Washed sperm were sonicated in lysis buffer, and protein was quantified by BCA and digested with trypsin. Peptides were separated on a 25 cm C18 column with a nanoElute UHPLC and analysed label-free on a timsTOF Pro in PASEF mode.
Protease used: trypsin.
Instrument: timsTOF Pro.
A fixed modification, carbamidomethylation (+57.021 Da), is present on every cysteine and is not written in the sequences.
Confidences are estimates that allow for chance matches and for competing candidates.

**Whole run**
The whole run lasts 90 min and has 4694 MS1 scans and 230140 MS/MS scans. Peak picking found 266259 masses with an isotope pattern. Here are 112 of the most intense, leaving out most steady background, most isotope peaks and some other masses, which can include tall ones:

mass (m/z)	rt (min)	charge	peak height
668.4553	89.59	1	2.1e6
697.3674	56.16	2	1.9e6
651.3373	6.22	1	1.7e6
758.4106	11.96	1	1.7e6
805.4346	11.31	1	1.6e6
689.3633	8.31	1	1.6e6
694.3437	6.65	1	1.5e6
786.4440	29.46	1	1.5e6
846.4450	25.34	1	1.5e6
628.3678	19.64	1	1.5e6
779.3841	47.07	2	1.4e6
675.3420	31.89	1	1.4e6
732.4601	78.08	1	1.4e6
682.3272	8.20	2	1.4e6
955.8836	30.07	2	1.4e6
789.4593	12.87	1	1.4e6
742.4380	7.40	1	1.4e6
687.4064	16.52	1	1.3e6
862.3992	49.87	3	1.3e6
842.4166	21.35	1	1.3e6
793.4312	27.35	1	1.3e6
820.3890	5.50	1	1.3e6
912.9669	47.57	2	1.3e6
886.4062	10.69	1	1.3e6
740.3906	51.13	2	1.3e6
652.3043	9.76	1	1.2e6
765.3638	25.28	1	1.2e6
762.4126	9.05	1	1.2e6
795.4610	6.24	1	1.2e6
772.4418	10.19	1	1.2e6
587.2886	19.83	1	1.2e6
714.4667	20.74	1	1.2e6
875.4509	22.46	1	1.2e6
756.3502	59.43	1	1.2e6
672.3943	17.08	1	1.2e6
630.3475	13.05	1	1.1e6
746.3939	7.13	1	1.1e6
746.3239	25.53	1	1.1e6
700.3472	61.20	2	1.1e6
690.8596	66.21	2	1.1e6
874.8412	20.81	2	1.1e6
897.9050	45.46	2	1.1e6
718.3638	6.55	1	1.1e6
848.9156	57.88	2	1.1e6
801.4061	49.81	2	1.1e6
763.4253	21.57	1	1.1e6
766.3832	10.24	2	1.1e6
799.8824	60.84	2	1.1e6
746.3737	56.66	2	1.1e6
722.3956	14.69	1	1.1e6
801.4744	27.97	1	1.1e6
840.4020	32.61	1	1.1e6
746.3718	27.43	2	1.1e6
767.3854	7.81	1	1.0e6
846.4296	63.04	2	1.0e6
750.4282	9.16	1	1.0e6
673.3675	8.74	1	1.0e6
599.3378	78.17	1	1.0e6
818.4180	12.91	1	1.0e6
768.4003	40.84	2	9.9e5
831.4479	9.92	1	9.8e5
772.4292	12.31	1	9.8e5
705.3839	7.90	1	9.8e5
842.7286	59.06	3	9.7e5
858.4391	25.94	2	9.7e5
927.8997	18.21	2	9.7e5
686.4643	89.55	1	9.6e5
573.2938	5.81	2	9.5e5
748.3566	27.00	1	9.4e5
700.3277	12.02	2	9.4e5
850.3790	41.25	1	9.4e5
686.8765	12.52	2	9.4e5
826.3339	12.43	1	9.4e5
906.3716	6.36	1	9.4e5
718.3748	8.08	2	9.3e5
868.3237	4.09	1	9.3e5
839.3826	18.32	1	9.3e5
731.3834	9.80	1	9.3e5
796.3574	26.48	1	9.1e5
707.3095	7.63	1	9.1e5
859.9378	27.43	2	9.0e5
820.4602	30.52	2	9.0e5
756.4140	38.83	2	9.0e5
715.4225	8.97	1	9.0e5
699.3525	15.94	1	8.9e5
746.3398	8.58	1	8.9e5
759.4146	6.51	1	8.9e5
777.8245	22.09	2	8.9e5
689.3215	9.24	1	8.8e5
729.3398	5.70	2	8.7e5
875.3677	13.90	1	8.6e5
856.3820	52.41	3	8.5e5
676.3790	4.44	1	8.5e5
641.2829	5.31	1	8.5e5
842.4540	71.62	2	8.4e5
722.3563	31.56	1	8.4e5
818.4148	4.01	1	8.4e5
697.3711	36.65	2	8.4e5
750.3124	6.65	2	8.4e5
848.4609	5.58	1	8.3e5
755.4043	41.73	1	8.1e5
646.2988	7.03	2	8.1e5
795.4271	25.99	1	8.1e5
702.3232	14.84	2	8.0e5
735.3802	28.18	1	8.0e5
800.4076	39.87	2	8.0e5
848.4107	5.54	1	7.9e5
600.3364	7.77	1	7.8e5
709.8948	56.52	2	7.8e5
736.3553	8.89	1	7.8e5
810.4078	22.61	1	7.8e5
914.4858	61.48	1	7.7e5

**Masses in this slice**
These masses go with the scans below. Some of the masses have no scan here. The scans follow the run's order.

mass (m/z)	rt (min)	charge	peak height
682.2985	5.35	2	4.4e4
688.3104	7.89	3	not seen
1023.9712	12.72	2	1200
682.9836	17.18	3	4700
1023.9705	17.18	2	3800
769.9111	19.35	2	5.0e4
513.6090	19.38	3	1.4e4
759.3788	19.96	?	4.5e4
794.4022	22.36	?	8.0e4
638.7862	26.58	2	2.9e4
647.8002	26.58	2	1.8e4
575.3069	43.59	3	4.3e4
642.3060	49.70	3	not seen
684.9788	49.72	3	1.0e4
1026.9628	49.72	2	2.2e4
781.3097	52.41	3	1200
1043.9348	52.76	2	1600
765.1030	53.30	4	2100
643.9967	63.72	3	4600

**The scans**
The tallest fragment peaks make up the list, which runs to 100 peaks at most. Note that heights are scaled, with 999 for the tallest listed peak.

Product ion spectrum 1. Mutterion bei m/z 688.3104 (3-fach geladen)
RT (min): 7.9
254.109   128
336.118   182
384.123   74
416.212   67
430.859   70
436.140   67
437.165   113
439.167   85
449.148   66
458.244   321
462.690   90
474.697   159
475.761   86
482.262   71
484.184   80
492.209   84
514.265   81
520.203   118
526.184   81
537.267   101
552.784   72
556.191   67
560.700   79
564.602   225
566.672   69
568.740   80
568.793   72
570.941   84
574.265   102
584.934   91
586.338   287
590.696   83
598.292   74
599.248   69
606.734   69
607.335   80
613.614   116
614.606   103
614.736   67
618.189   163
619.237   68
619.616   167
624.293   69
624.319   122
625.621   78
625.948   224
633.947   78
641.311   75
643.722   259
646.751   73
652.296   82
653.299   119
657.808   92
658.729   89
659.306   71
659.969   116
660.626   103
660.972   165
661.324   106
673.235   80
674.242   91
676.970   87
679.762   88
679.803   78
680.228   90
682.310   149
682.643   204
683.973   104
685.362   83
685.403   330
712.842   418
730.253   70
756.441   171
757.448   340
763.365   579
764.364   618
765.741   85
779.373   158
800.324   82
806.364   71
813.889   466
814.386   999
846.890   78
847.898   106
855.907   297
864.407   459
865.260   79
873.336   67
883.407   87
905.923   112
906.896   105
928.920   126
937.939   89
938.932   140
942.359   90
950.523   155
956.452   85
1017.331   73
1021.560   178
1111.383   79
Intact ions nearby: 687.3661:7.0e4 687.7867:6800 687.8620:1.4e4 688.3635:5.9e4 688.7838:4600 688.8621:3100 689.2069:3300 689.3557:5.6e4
Fragment matches:
- y3, 458.244
- y4, 586.338
- y5, 685.403
- y6, 756.441
- y8, 950.523
- y8^2, 475.761
- y9, 1021.560
- y10^2, 568.793
- y12^2, 712.842
- y13^2, 763.365
- y14^2, 813.889
- y15^2, 864.407
- y16^2, 937.939
- y16^3, 625.621
- b3, 336.118
- b4, 437.165
- y11-NH3^2, 624.319
- y15-NH3^2, 855.907
- y16-CH4SO^2, 905.923
- y16-H2O^2, 928.920
- b5-H2O, 520.203
- p-H2O^3, 682.310
- p-NH3^3, 682.643
Best match: STM(ox)TTTCQDAGHAVKPWR
Confidence: 0.99
Lower-ranked matches: none

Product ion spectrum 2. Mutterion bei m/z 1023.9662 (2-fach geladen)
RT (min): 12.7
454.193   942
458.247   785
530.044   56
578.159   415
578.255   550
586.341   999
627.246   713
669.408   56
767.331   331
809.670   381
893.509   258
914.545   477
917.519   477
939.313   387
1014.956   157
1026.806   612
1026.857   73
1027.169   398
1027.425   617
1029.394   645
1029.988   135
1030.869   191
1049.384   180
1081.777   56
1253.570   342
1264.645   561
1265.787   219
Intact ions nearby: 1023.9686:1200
Fragment matches:
- y3, 458.247
- y4, 586.341
- y7, 893.509
- y11, 1264.645
- p-H2O^2, 1014.956
Best match: STMTTTCQDAGHAVKPWR
Confidence: 0.60
Lower-ranked matches: none

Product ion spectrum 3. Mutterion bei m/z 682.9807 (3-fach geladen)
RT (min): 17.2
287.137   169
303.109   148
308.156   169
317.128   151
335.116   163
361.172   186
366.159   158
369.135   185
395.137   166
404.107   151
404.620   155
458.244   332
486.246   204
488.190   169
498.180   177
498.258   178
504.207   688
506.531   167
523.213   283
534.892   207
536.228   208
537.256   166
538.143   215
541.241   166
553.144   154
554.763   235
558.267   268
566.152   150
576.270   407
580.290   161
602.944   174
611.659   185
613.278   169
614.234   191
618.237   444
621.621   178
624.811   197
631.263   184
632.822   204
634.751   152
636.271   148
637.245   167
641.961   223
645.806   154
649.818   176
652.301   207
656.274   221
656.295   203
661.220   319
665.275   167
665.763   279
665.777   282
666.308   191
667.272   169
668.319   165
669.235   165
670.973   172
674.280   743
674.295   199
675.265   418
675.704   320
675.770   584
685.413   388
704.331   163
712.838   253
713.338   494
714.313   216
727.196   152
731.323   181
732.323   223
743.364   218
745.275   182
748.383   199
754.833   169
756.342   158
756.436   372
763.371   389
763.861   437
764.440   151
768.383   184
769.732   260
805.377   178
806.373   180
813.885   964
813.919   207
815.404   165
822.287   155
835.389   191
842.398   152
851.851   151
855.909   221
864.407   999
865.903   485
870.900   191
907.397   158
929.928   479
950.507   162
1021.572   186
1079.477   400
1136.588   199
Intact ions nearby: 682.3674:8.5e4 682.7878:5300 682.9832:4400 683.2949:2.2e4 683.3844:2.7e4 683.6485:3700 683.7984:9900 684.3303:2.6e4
Against scan 1, this peptide measures about 15.99 Da lighter. Recurring here: scan 1's y5, y6, y8, y9, y12^2, y13^2, y14^2 and y15^2. Shifted by that mass, divided by the ion's charge: scan 1's y16^2 to 929.928.
Fragment matches:
- y3, 458.244
- y5, 685.413
- y6, 756.436
- y8, 950.507
- y9, 1021.572
- y10, 1136.588
- y11^2, 632.822
- y12^2, 712.838
- y13^2, 763.371
- y14^2, 813.885
- y15^2, 864.407
- y16^2, 929.928
- y12-NH3^2, 704.331
- y13-NH3^2, 754.833
- y14-NH3^2, 805.377
- y15-NH3^2, 855.909
- b5-H2O, 504.207
- b12-H2O^2, 637.245
Best match: STMTTTCQDAGHAVKPWR
Confidence: 0.99
Lower-ranked matches: none

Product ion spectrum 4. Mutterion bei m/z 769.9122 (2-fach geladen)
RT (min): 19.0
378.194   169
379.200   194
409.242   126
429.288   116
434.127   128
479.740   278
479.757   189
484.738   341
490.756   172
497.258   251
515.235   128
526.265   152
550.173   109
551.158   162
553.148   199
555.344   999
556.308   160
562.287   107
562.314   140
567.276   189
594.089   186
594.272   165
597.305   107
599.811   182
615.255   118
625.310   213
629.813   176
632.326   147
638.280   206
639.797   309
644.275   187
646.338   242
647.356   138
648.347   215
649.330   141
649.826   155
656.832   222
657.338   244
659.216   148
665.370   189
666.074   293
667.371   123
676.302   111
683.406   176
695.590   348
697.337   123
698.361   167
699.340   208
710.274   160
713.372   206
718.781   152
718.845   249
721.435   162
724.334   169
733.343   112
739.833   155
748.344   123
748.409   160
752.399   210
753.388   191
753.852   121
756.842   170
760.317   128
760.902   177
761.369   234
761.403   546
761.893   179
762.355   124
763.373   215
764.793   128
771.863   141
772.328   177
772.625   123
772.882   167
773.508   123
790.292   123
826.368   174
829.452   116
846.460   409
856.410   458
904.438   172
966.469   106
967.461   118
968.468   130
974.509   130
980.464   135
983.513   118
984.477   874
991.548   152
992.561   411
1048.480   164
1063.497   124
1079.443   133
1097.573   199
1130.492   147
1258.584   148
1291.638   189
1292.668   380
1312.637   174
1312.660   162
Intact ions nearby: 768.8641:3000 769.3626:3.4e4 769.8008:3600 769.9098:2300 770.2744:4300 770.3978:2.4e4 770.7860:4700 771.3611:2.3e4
Fragment matches:
- y5, 555.344
- y6, 683.406
- y7, 846.460
- y8, 983.513
- y9, 1097.573
- y10^2, 599.811
- y11, 1312.660
- y11^2, 656.832
- y12^2, 713.372
- b5, 556.308
- b7, 856.410
- b8, 984.477
- b11^2, 646.338
- y7-NH3, 829.452
- b8-H2O, 966.469
- b8-NH3, 967.461
- p-H2O^2, 760.902
- p-NH3^2, 761.403
- int(PPLT), 409.242
- y11^2 iso1, 657.338
- b8-NH3 iso1, 968.468
Best match: LLNTNHYQPPLTK
Confidence: 0.99
Lower-ranked matches: none

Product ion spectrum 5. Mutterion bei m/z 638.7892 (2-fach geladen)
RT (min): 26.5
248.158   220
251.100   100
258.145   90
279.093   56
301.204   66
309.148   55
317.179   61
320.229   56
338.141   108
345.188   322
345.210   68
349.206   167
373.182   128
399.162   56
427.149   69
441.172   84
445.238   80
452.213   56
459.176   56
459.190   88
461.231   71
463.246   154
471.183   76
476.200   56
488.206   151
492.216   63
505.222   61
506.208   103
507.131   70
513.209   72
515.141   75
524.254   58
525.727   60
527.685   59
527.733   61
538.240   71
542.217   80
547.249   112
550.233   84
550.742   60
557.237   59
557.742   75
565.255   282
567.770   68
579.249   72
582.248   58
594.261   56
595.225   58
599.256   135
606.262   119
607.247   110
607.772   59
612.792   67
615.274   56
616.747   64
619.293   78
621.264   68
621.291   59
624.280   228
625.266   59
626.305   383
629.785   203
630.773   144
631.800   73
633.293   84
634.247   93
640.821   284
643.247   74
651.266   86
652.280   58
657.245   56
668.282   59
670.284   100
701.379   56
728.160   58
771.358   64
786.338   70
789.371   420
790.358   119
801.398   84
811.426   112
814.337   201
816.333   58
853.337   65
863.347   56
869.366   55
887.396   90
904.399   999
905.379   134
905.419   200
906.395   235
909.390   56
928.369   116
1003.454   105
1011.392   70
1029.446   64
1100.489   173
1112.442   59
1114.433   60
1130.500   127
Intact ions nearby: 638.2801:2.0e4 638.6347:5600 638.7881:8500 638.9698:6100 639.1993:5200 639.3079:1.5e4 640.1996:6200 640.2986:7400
Fragment matches:
- y2, 248.158
- y3, 349.206
- y4, 463.246
- y5, 626.305
- y6, 789.371
- y7, 904.399
- y8, 1003.454
- b4, 373.182
- b5, 488.206
- b6, 651.266
- b7, 814.337
- b8, 928.369
- b9, 1029.446
- b10, 1130.500
- y4-H2O, 445.238
- y6-H2O, 771.358
- y9-H2O^2, 527.733
- b9-H2O, 1011.392
- b10-H2O, 1112.442
- a4, 345.188
- a7, 786.338
- p-H2O^2, 629.785
- int(YYN), 441.172
- int(YYNT), 542.217
Best match: GFS(-h2o)VDYYNTTK
Confidence: 0.85
Lower-ranked matches: none

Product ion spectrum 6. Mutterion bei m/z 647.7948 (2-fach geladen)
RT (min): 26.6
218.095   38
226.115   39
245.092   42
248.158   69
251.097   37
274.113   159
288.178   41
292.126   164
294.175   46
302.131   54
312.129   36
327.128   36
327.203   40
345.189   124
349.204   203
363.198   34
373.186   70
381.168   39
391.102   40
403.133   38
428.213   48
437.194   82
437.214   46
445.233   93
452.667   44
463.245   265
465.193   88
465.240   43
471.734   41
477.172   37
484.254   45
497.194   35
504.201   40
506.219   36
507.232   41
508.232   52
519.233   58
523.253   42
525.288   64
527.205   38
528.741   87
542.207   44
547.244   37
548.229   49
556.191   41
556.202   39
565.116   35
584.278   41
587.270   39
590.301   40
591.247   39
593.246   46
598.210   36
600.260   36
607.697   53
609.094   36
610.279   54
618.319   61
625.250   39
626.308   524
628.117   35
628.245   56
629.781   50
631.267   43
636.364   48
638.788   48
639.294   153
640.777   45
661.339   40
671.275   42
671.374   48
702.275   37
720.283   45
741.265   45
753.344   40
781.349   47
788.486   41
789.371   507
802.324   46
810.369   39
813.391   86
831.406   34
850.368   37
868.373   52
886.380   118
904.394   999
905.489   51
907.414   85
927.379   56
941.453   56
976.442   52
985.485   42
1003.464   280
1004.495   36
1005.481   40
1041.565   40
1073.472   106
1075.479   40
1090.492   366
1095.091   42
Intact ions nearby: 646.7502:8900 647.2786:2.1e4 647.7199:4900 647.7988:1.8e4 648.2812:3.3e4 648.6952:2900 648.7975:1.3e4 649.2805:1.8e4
Against scan 5, this peptide measures about 18.01 Da heavier. The peaks in common include that scan's y2, y3, y4, y5, y6, y7 and y8. Moved by the same mass: scan 5's b5 to 506.219.
Fragment matches:
- y2, 248.158
- y3, 349.204
- y4, 463.245
- y5, 626.308
- y6, 789.371
- y7, 904.394
- y8, 1003.464
- y9, 1090.492
- b3, 292.126
- b5, 506.219
- y4-H2O, 445.233
- y7-H2O, 886.380
- y9-NH3, 1073.472
- y10-H2O^2, 610.279
- b3-H2O, 274.113
- b4-H2O, 373.186
- p-H2O^2, 638.788
- int(SVD), 302.131
- int(YY), 327.128
- int(SVDY), 465.193
Best match: GFSVDYYNTTK
Confidence: 0.99
Lower-ranked matches: none

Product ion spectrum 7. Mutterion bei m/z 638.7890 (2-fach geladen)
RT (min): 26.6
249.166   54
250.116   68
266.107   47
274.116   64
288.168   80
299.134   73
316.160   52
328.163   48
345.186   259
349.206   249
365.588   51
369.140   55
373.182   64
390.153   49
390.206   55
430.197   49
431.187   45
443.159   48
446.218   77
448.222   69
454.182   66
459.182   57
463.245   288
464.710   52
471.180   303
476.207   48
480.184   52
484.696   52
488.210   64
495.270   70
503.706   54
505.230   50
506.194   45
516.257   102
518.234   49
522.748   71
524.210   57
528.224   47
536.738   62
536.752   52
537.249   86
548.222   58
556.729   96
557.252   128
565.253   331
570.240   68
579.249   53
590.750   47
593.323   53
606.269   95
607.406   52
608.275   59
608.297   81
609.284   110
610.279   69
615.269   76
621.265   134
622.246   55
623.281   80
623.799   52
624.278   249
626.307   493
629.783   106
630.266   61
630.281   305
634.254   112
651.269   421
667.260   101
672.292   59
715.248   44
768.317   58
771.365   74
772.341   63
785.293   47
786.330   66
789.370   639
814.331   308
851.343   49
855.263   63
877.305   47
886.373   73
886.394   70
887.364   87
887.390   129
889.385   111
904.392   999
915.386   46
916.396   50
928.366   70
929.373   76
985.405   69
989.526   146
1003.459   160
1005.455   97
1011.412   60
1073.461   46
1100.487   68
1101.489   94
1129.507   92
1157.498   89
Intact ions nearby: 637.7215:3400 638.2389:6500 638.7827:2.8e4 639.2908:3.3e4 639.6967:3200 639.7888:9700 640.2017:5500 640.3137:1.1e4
Same precursor as scan 5 and at about the same time. The peaks in common include that scan's b7, b8, y3, y4, y5, y6, y7 and y8.
Fragment matches:
- y3, 349.206
- y4, 463.245
- y5, 626.307
- y6, 789.370
- y7, 904.392
- y8, 1003.459
- y9^2, 536.752
- y10^2, 610.279
- b3, 274.116
- b4, 373.182
- b5, 488.210
- b6, 651.269
- b7, 814.331
- b8, 928.366
- y4-NH3, 446.218
- y5-H2O, 608.297
- y5-NH3, 609.284
- y6-H2O, 771.365
- y6-NH3, 772.341
- y7-H2O, 886.394
- y7-NH3, 887.364
- y9-NH3^2, 528.224
- b9-H2O, 1011.412
- a4, 345.186
- p-H2O^2, 629.783
- p-NH3^2, 630.281
- int(FS(-h2o)V), 316.160
- int(FS(-h2o)VD), 431.187
- b8 iso1, 929.373
Best match: GFS(-h2o)VDYYNTTK
Confidence: 0.85
Lower-ranked matches: none

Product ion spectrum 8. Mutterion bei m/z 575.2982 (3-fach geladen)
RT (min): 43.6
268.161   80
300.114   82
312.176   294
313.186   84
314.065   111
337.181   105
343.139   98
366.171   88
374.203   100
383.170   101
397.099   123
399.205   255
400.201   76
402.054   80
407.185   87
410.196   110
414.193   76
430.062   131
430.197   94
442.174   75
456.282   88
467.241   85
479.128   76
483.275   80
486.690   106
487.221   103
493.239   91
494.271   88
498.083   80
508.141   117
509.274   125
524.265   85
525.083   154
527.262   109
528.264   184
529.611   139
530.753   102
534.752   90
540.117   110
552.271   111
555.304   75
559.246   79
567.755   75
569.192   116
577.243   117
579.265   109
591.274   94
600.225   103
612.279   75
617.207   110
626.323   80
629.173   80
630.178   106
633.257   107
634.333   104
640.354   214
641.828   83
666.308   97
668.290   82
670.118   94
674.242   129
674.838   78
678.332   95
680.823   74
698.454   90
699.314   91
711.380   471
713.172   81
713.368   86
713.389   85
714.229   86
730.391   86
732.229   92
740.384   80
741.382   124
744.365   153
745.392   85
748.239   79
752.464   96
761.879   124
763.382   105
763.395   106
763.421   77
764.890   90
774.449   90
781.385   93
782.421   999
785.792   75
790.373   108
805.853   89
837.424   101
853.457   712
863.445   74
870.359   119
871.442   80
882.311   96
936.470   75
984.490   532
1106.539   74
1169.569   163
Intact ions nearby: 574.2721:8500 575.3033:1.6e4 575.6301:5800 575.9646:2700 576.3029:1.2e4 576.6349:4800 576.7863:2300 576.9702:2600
Fragment matches:
- y2, 312.176
- y3, 399.205
- y4, 527.262
- y5, 640.354
- y6, 711.380
- y7, 782.421
- y8, 853.457
- y9, 984.490
- y11, 1169.569
- y12^2, 641.828
- b3, 313.186
- b5, 555.304
- b7, 740.384
- b8, 871.442
Best match: AQIELGQMAAALQSHR
Confidence: 0.99
Lower-ranked matches: none

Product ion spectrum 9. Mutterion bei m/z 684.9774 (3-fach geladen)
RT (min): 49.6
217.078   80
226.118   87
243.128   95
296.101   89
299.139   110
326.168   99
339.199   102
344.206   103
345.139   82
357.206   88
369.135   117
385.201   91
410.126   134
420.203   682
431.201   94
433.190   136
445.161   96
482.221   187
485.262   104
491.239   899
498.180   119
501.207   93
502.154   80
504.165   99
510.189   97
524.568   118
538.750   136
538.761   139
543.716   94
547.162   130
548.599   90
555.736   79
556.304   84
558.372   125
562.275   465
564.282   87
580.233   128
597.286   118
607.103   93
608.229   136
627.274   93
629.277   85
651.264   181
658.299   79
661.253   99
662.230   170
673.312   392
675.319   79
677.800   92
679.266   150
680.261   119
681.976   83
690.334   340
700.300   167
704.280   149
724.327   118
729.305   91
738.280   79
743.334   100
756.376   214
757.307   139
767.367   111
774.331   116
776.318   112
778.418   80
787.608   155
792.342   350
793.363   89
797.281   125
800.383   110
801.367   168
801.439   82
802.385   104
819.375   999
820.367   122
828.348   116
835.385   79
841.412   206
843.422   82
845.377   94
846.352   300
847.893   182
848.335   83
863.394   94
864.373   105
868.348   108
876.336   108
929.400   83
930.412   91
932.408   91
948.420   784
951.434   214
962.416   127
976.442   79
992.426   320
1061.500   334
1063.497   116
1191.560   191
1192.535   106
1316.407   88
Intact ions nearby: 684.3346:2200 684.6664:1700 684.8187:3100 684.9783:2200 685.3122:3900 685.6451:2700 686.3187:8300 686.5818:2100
Fragment matches:
- y4, 420.203
- y5, 491.239
- y6, 562.275
- y7, 690.334
- y8, 819.375
- y9, 948.420
- y10, 1061.500
- b6, 608.229
- b7, 679.266
- b8, 792.342
- b9, 863.394
- b10, 992.426
- y7-NH3, 673.312
- y8-H2O, 801.367
- y9-H2O, 930.412
- b7-H2O, 661.253
- b7-NH3, 662.230
- b8-H2O, 774.331
- b9-H2O, 845.377
- b9-NH3, 846.352
- a6, 580.233
- a7, 651.264
- a9, 835.385
- int(ASAD), 345.139
Best match: YSNDGAALAELEEQAASADK
Confidence: 0.99
Lower-ranked matches: none

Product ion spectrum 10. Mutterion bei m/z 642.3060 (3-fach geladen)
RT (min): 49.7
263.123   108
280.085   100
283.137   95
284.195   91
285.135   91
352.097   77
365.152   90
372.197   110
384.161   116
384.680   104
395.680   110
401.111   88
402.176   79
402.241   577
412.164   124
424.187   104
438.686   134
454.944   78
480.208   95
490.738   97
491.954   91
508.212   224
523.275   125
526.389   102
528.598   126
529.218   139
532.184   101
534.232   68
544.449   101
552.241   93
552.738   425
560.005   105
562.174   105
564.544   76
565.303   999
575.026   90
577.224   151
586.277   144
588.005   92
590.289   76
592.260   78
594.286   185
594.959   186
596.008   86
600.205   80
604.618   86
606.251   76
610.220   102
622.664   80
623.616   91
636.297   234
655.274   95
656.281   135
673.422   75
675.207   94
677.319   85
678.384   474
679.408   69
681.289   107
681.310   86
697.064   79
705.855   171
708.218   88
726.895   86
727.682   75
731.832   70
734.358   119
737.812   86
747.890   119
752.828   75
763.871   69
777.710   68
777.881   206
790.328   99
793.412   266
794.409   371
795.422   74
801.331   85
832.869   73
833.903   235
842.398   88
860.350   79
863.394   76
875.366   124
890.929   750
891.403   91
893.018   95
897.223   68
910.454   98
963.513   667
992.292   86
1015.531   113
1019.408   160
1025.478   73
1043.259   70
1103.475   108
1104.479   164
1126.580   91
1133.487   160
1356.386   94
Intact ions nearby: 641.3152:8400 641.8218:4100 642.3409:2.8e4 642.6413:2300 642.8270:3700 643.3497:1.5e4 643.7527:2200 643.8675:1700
Fragment matches:
- y4, 402.241
- y5, 565.303
- y6, 678.384
- y7, 793.412
- y9, 963.513
- y10, 1126.580
- y12^2, 705.855
- y13^2, 734.358
- y14^2, 777.881
- y15^2, 842.398
- y16^2, 890.929
- y16^3, 594.286
- b10, 1019.408
- p-H2O^3, 636.297
- int(PESGH), 508.212
- int(PESGHF), 655.274
Best match: GSPESGHFYGLDLYGGLR
Confidence: 0.99
Lower-ranked matches: none

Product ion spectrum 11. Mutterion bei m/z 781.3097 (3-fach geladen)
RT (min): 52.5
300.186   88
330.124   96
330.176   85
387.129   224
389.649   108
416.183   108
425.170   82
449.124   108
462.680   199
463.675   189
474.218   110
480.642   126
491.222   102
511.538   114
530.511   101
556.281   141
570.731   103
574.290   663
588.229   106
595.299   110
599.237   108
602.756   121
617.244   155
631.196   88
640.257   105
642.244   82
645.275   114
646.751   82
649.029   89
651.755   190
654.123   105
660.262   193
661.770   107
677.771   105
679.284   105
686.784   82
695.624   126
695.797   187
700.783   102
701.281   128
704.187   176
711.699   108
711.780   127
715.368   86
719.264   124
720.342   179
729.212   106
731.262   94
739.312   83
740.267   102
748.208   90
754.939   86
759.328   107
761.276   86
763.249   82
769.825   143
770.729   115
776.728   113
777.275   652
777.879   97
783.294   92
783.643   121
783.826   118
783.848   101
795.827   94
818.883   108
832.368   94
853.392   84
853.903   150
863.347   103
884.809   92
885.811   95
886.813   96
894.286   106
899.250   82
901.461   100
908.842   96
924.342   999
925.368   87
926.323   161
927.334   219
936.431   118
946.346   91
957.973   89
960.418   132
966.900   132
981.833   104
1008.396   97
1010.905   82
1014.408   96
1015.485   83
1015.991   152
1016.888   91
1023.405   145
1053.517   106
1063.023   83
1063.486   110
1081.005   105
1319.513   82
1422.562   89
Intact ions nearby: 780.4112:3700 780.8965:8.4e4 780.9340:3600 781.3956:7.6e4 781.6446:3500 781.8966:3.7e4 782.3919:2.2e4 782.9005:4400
Fragment matches:
- y5, 617.244
- y6, 777.275
- y7, 924.342
- y7^2, 462.680
- y8, 1023.405
- y14^2, 884.809
- b4, 330.176
- b6, 574.290
- b9, 960.418
- b11^2, 602.756
- b12, 1319.513
- b12^2, 660.262
- b15^2, 863.347
- b6-H2O, 556.281
- b12-NH3^2, 651.755
- b13-H2O^2, 700.783
- b13-NH3^2, 701.281
- int(PCE), 387.129
- int(PCEED), 631.196
Best match: GGSKPFPCEEDDVFCGMLHC
Confidence: 0.90
Lower-ranked matches: none

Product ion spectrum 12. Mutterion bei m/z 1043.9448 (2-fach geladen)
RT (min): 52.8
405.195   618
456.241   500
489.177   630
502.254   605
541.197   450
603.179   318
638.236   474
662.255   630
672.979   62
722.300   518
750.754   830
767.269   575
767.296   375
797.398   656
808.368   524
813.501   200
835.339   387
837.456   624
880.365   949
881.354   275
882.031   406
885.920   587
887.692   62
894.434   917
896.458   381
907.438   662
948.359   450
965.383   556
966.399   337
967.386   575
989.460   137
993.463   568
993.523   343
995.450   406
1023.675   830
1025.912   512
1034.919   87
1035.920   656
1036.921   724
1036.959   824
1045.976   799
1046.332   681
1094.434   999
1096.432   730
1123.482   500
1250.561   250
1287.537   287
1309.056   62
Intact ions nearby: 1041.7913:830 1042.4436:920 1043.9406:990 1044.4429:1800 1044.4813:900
Fragment matches:
- y6, 722.300
- y8, 965.383
- y9, 1094.434
- b5, 638.236
- b6, 767.296
- b7, 880.365
- b8, 993.463
- b10, 1250.561
- y8-NH3, 948.359
- p-H2O^2, 1034.919
Best match: FMEETELLEQDEESAMR
Confidence: 0.90
Lower-ranked matches: none

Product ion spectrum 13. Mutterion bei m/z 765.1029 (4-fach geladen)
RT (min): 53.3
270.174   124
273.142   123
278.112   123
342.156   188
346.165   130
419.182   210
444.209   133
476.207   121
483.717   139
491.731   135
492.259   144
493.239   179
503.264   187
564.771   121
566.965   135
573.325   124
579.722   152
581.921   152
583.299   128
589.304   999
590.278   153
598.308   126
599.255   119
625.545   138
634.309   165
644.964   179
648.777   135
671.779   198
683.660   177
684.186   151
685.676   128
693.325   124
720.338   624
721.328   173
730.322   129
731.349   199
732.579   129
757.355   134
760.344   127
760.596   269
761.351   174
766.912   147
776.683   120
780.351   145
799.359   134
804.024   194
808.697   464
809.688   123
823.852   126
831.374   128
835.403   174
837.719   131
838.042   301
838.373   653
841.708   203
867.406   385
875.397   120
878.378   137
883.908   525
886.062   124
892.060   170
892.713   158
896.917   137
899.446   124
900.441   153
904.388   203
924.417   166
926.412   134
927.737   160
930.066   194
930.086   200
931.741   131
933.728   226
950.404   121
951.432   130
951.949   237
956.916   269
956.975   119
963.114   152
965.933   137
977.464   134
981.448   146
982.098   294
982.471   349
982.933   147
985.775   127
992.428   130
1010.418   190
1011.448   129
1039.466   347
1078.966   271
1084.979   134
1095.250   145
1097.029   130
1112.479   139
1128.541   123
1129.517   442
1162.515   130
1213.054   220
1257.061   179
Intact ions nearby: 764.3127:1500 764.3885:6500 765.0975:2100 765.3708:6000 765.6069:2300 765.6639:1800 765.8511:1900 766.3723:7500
Fragment matches:
- y5, 589.304
- y6, 720.338
- y7, 867.406
- y8, 981.448
- y9, 1128.541
- y9^2, 564.771
- y16^2, 1010.418
- y17^2, 1078.966
- y20^3, 808.697
- y21^3, 837.719
- y22^3, 892.060
- y23^3, 930.086
- y24^3, 963.114
- y25^3, 982.098
- b3, 270.174
- b6, 634.309
- b16^2, 883.908
- b16-NH3^2, 875.397
- b17-NH3^2, 956.916
- p-H2O^4, 760.596
Best match: LGVNYSPAVHRPCAEDYFNFMGHFTK
Confidence: 0.99
Lower-ranked matches: none

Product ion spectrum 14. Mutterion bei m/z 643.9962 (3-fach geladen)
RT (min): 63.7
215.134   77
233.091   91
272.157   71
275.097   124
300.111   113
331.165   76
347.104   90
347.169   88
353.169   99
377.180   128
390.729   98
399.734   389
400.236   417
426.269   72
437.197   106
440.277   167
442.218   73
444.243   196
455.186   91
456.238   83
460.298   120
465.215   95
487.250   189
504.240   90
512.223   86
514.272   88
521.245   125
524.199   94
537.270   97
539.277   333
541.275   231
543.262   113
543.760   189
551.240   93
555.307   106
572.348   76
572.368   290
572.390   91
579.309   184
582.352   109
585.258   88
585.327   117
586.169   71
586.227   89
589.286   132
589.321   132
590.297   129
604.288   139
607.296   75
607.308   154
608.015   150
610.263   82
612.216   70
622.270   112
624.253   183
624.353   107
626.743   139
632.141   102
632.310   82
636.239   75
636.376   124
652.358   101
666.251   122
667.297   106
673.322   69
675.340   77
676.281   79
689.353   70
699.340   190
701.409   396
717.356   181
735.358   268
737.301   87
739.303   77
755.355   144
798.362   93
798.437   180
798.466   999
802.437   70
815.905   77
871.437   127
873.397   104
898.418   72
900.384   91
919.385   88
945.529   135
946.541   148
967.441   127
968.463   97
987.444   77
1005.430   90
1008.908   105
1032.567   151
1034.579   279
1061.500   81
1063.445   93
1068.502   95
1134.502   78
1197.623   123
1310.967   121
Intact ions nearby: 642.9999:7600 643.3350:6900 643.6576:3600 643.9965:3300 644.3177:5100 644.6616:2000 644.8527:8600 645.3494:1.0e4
Fragment matches:
- y6, 572.368
- y7, 701.409
- y8, 798.466
- y8^2, 399.734
- y9, 945.529
- y10, 1032.567
- b2, 215.134
- b5, 444.243
- b6, 607.308
- b7, 735.358
- b8, 898.418
- y8-H2O^2, 390.729
- y11-H2O^2, 589.321
- b6-H2O, 589.286
- b7-H2O, 717.356
- b9-H2O, 967.441
- a6, 579.309
- int(YQY), 455.186
- int(FPEL), 487.250
- int(PELGAA), 539.277
Best match: TLATGYQYSFPELGAALK
Confidence: 0.90
Lower-ranked matches: none

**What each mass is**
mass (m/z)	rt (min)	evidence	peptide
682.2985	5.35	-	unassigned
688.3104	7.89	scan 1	STM(ox)TTTCQDAGHAVKPWR
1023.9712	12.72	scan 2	STMTTTCQDAGHAVKPWR (uncertain)
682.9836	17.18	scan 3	STMTTTCQDAGHAVKPWR
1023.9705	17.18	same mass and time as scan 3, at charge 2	STMTTTCQDAGHAVKPWR
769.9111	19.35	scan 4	LLNTNHYQPPLTK
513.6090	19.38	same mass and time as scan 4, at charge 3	LLNTNHYQPPLTK
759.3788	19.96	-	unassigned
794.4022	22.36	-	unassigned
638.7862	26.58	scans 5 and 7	GFS(-h2o)VDYYNTTK
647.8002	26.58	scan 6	GFSVDYYNTTK
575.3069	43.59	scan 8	AQIELGQMAAALQSHR
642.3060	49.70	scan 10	GSPESGHFYGLDLYGGLR
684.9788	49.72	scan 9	YSNDGAALAELEEQAASADK
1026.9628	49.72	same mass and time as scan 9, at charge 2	YSNDGAALAELEEQAASADK
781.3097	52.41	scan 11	GGSKPFPCEEDDVFCGMLHC
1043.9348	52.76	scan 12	FMEETELLEQDEESAMR
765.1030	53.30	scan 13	LGVNYSPAVHRPCAEDYFNFMGHFTK
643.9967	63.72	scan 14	TLATGYQYSFPELGAALK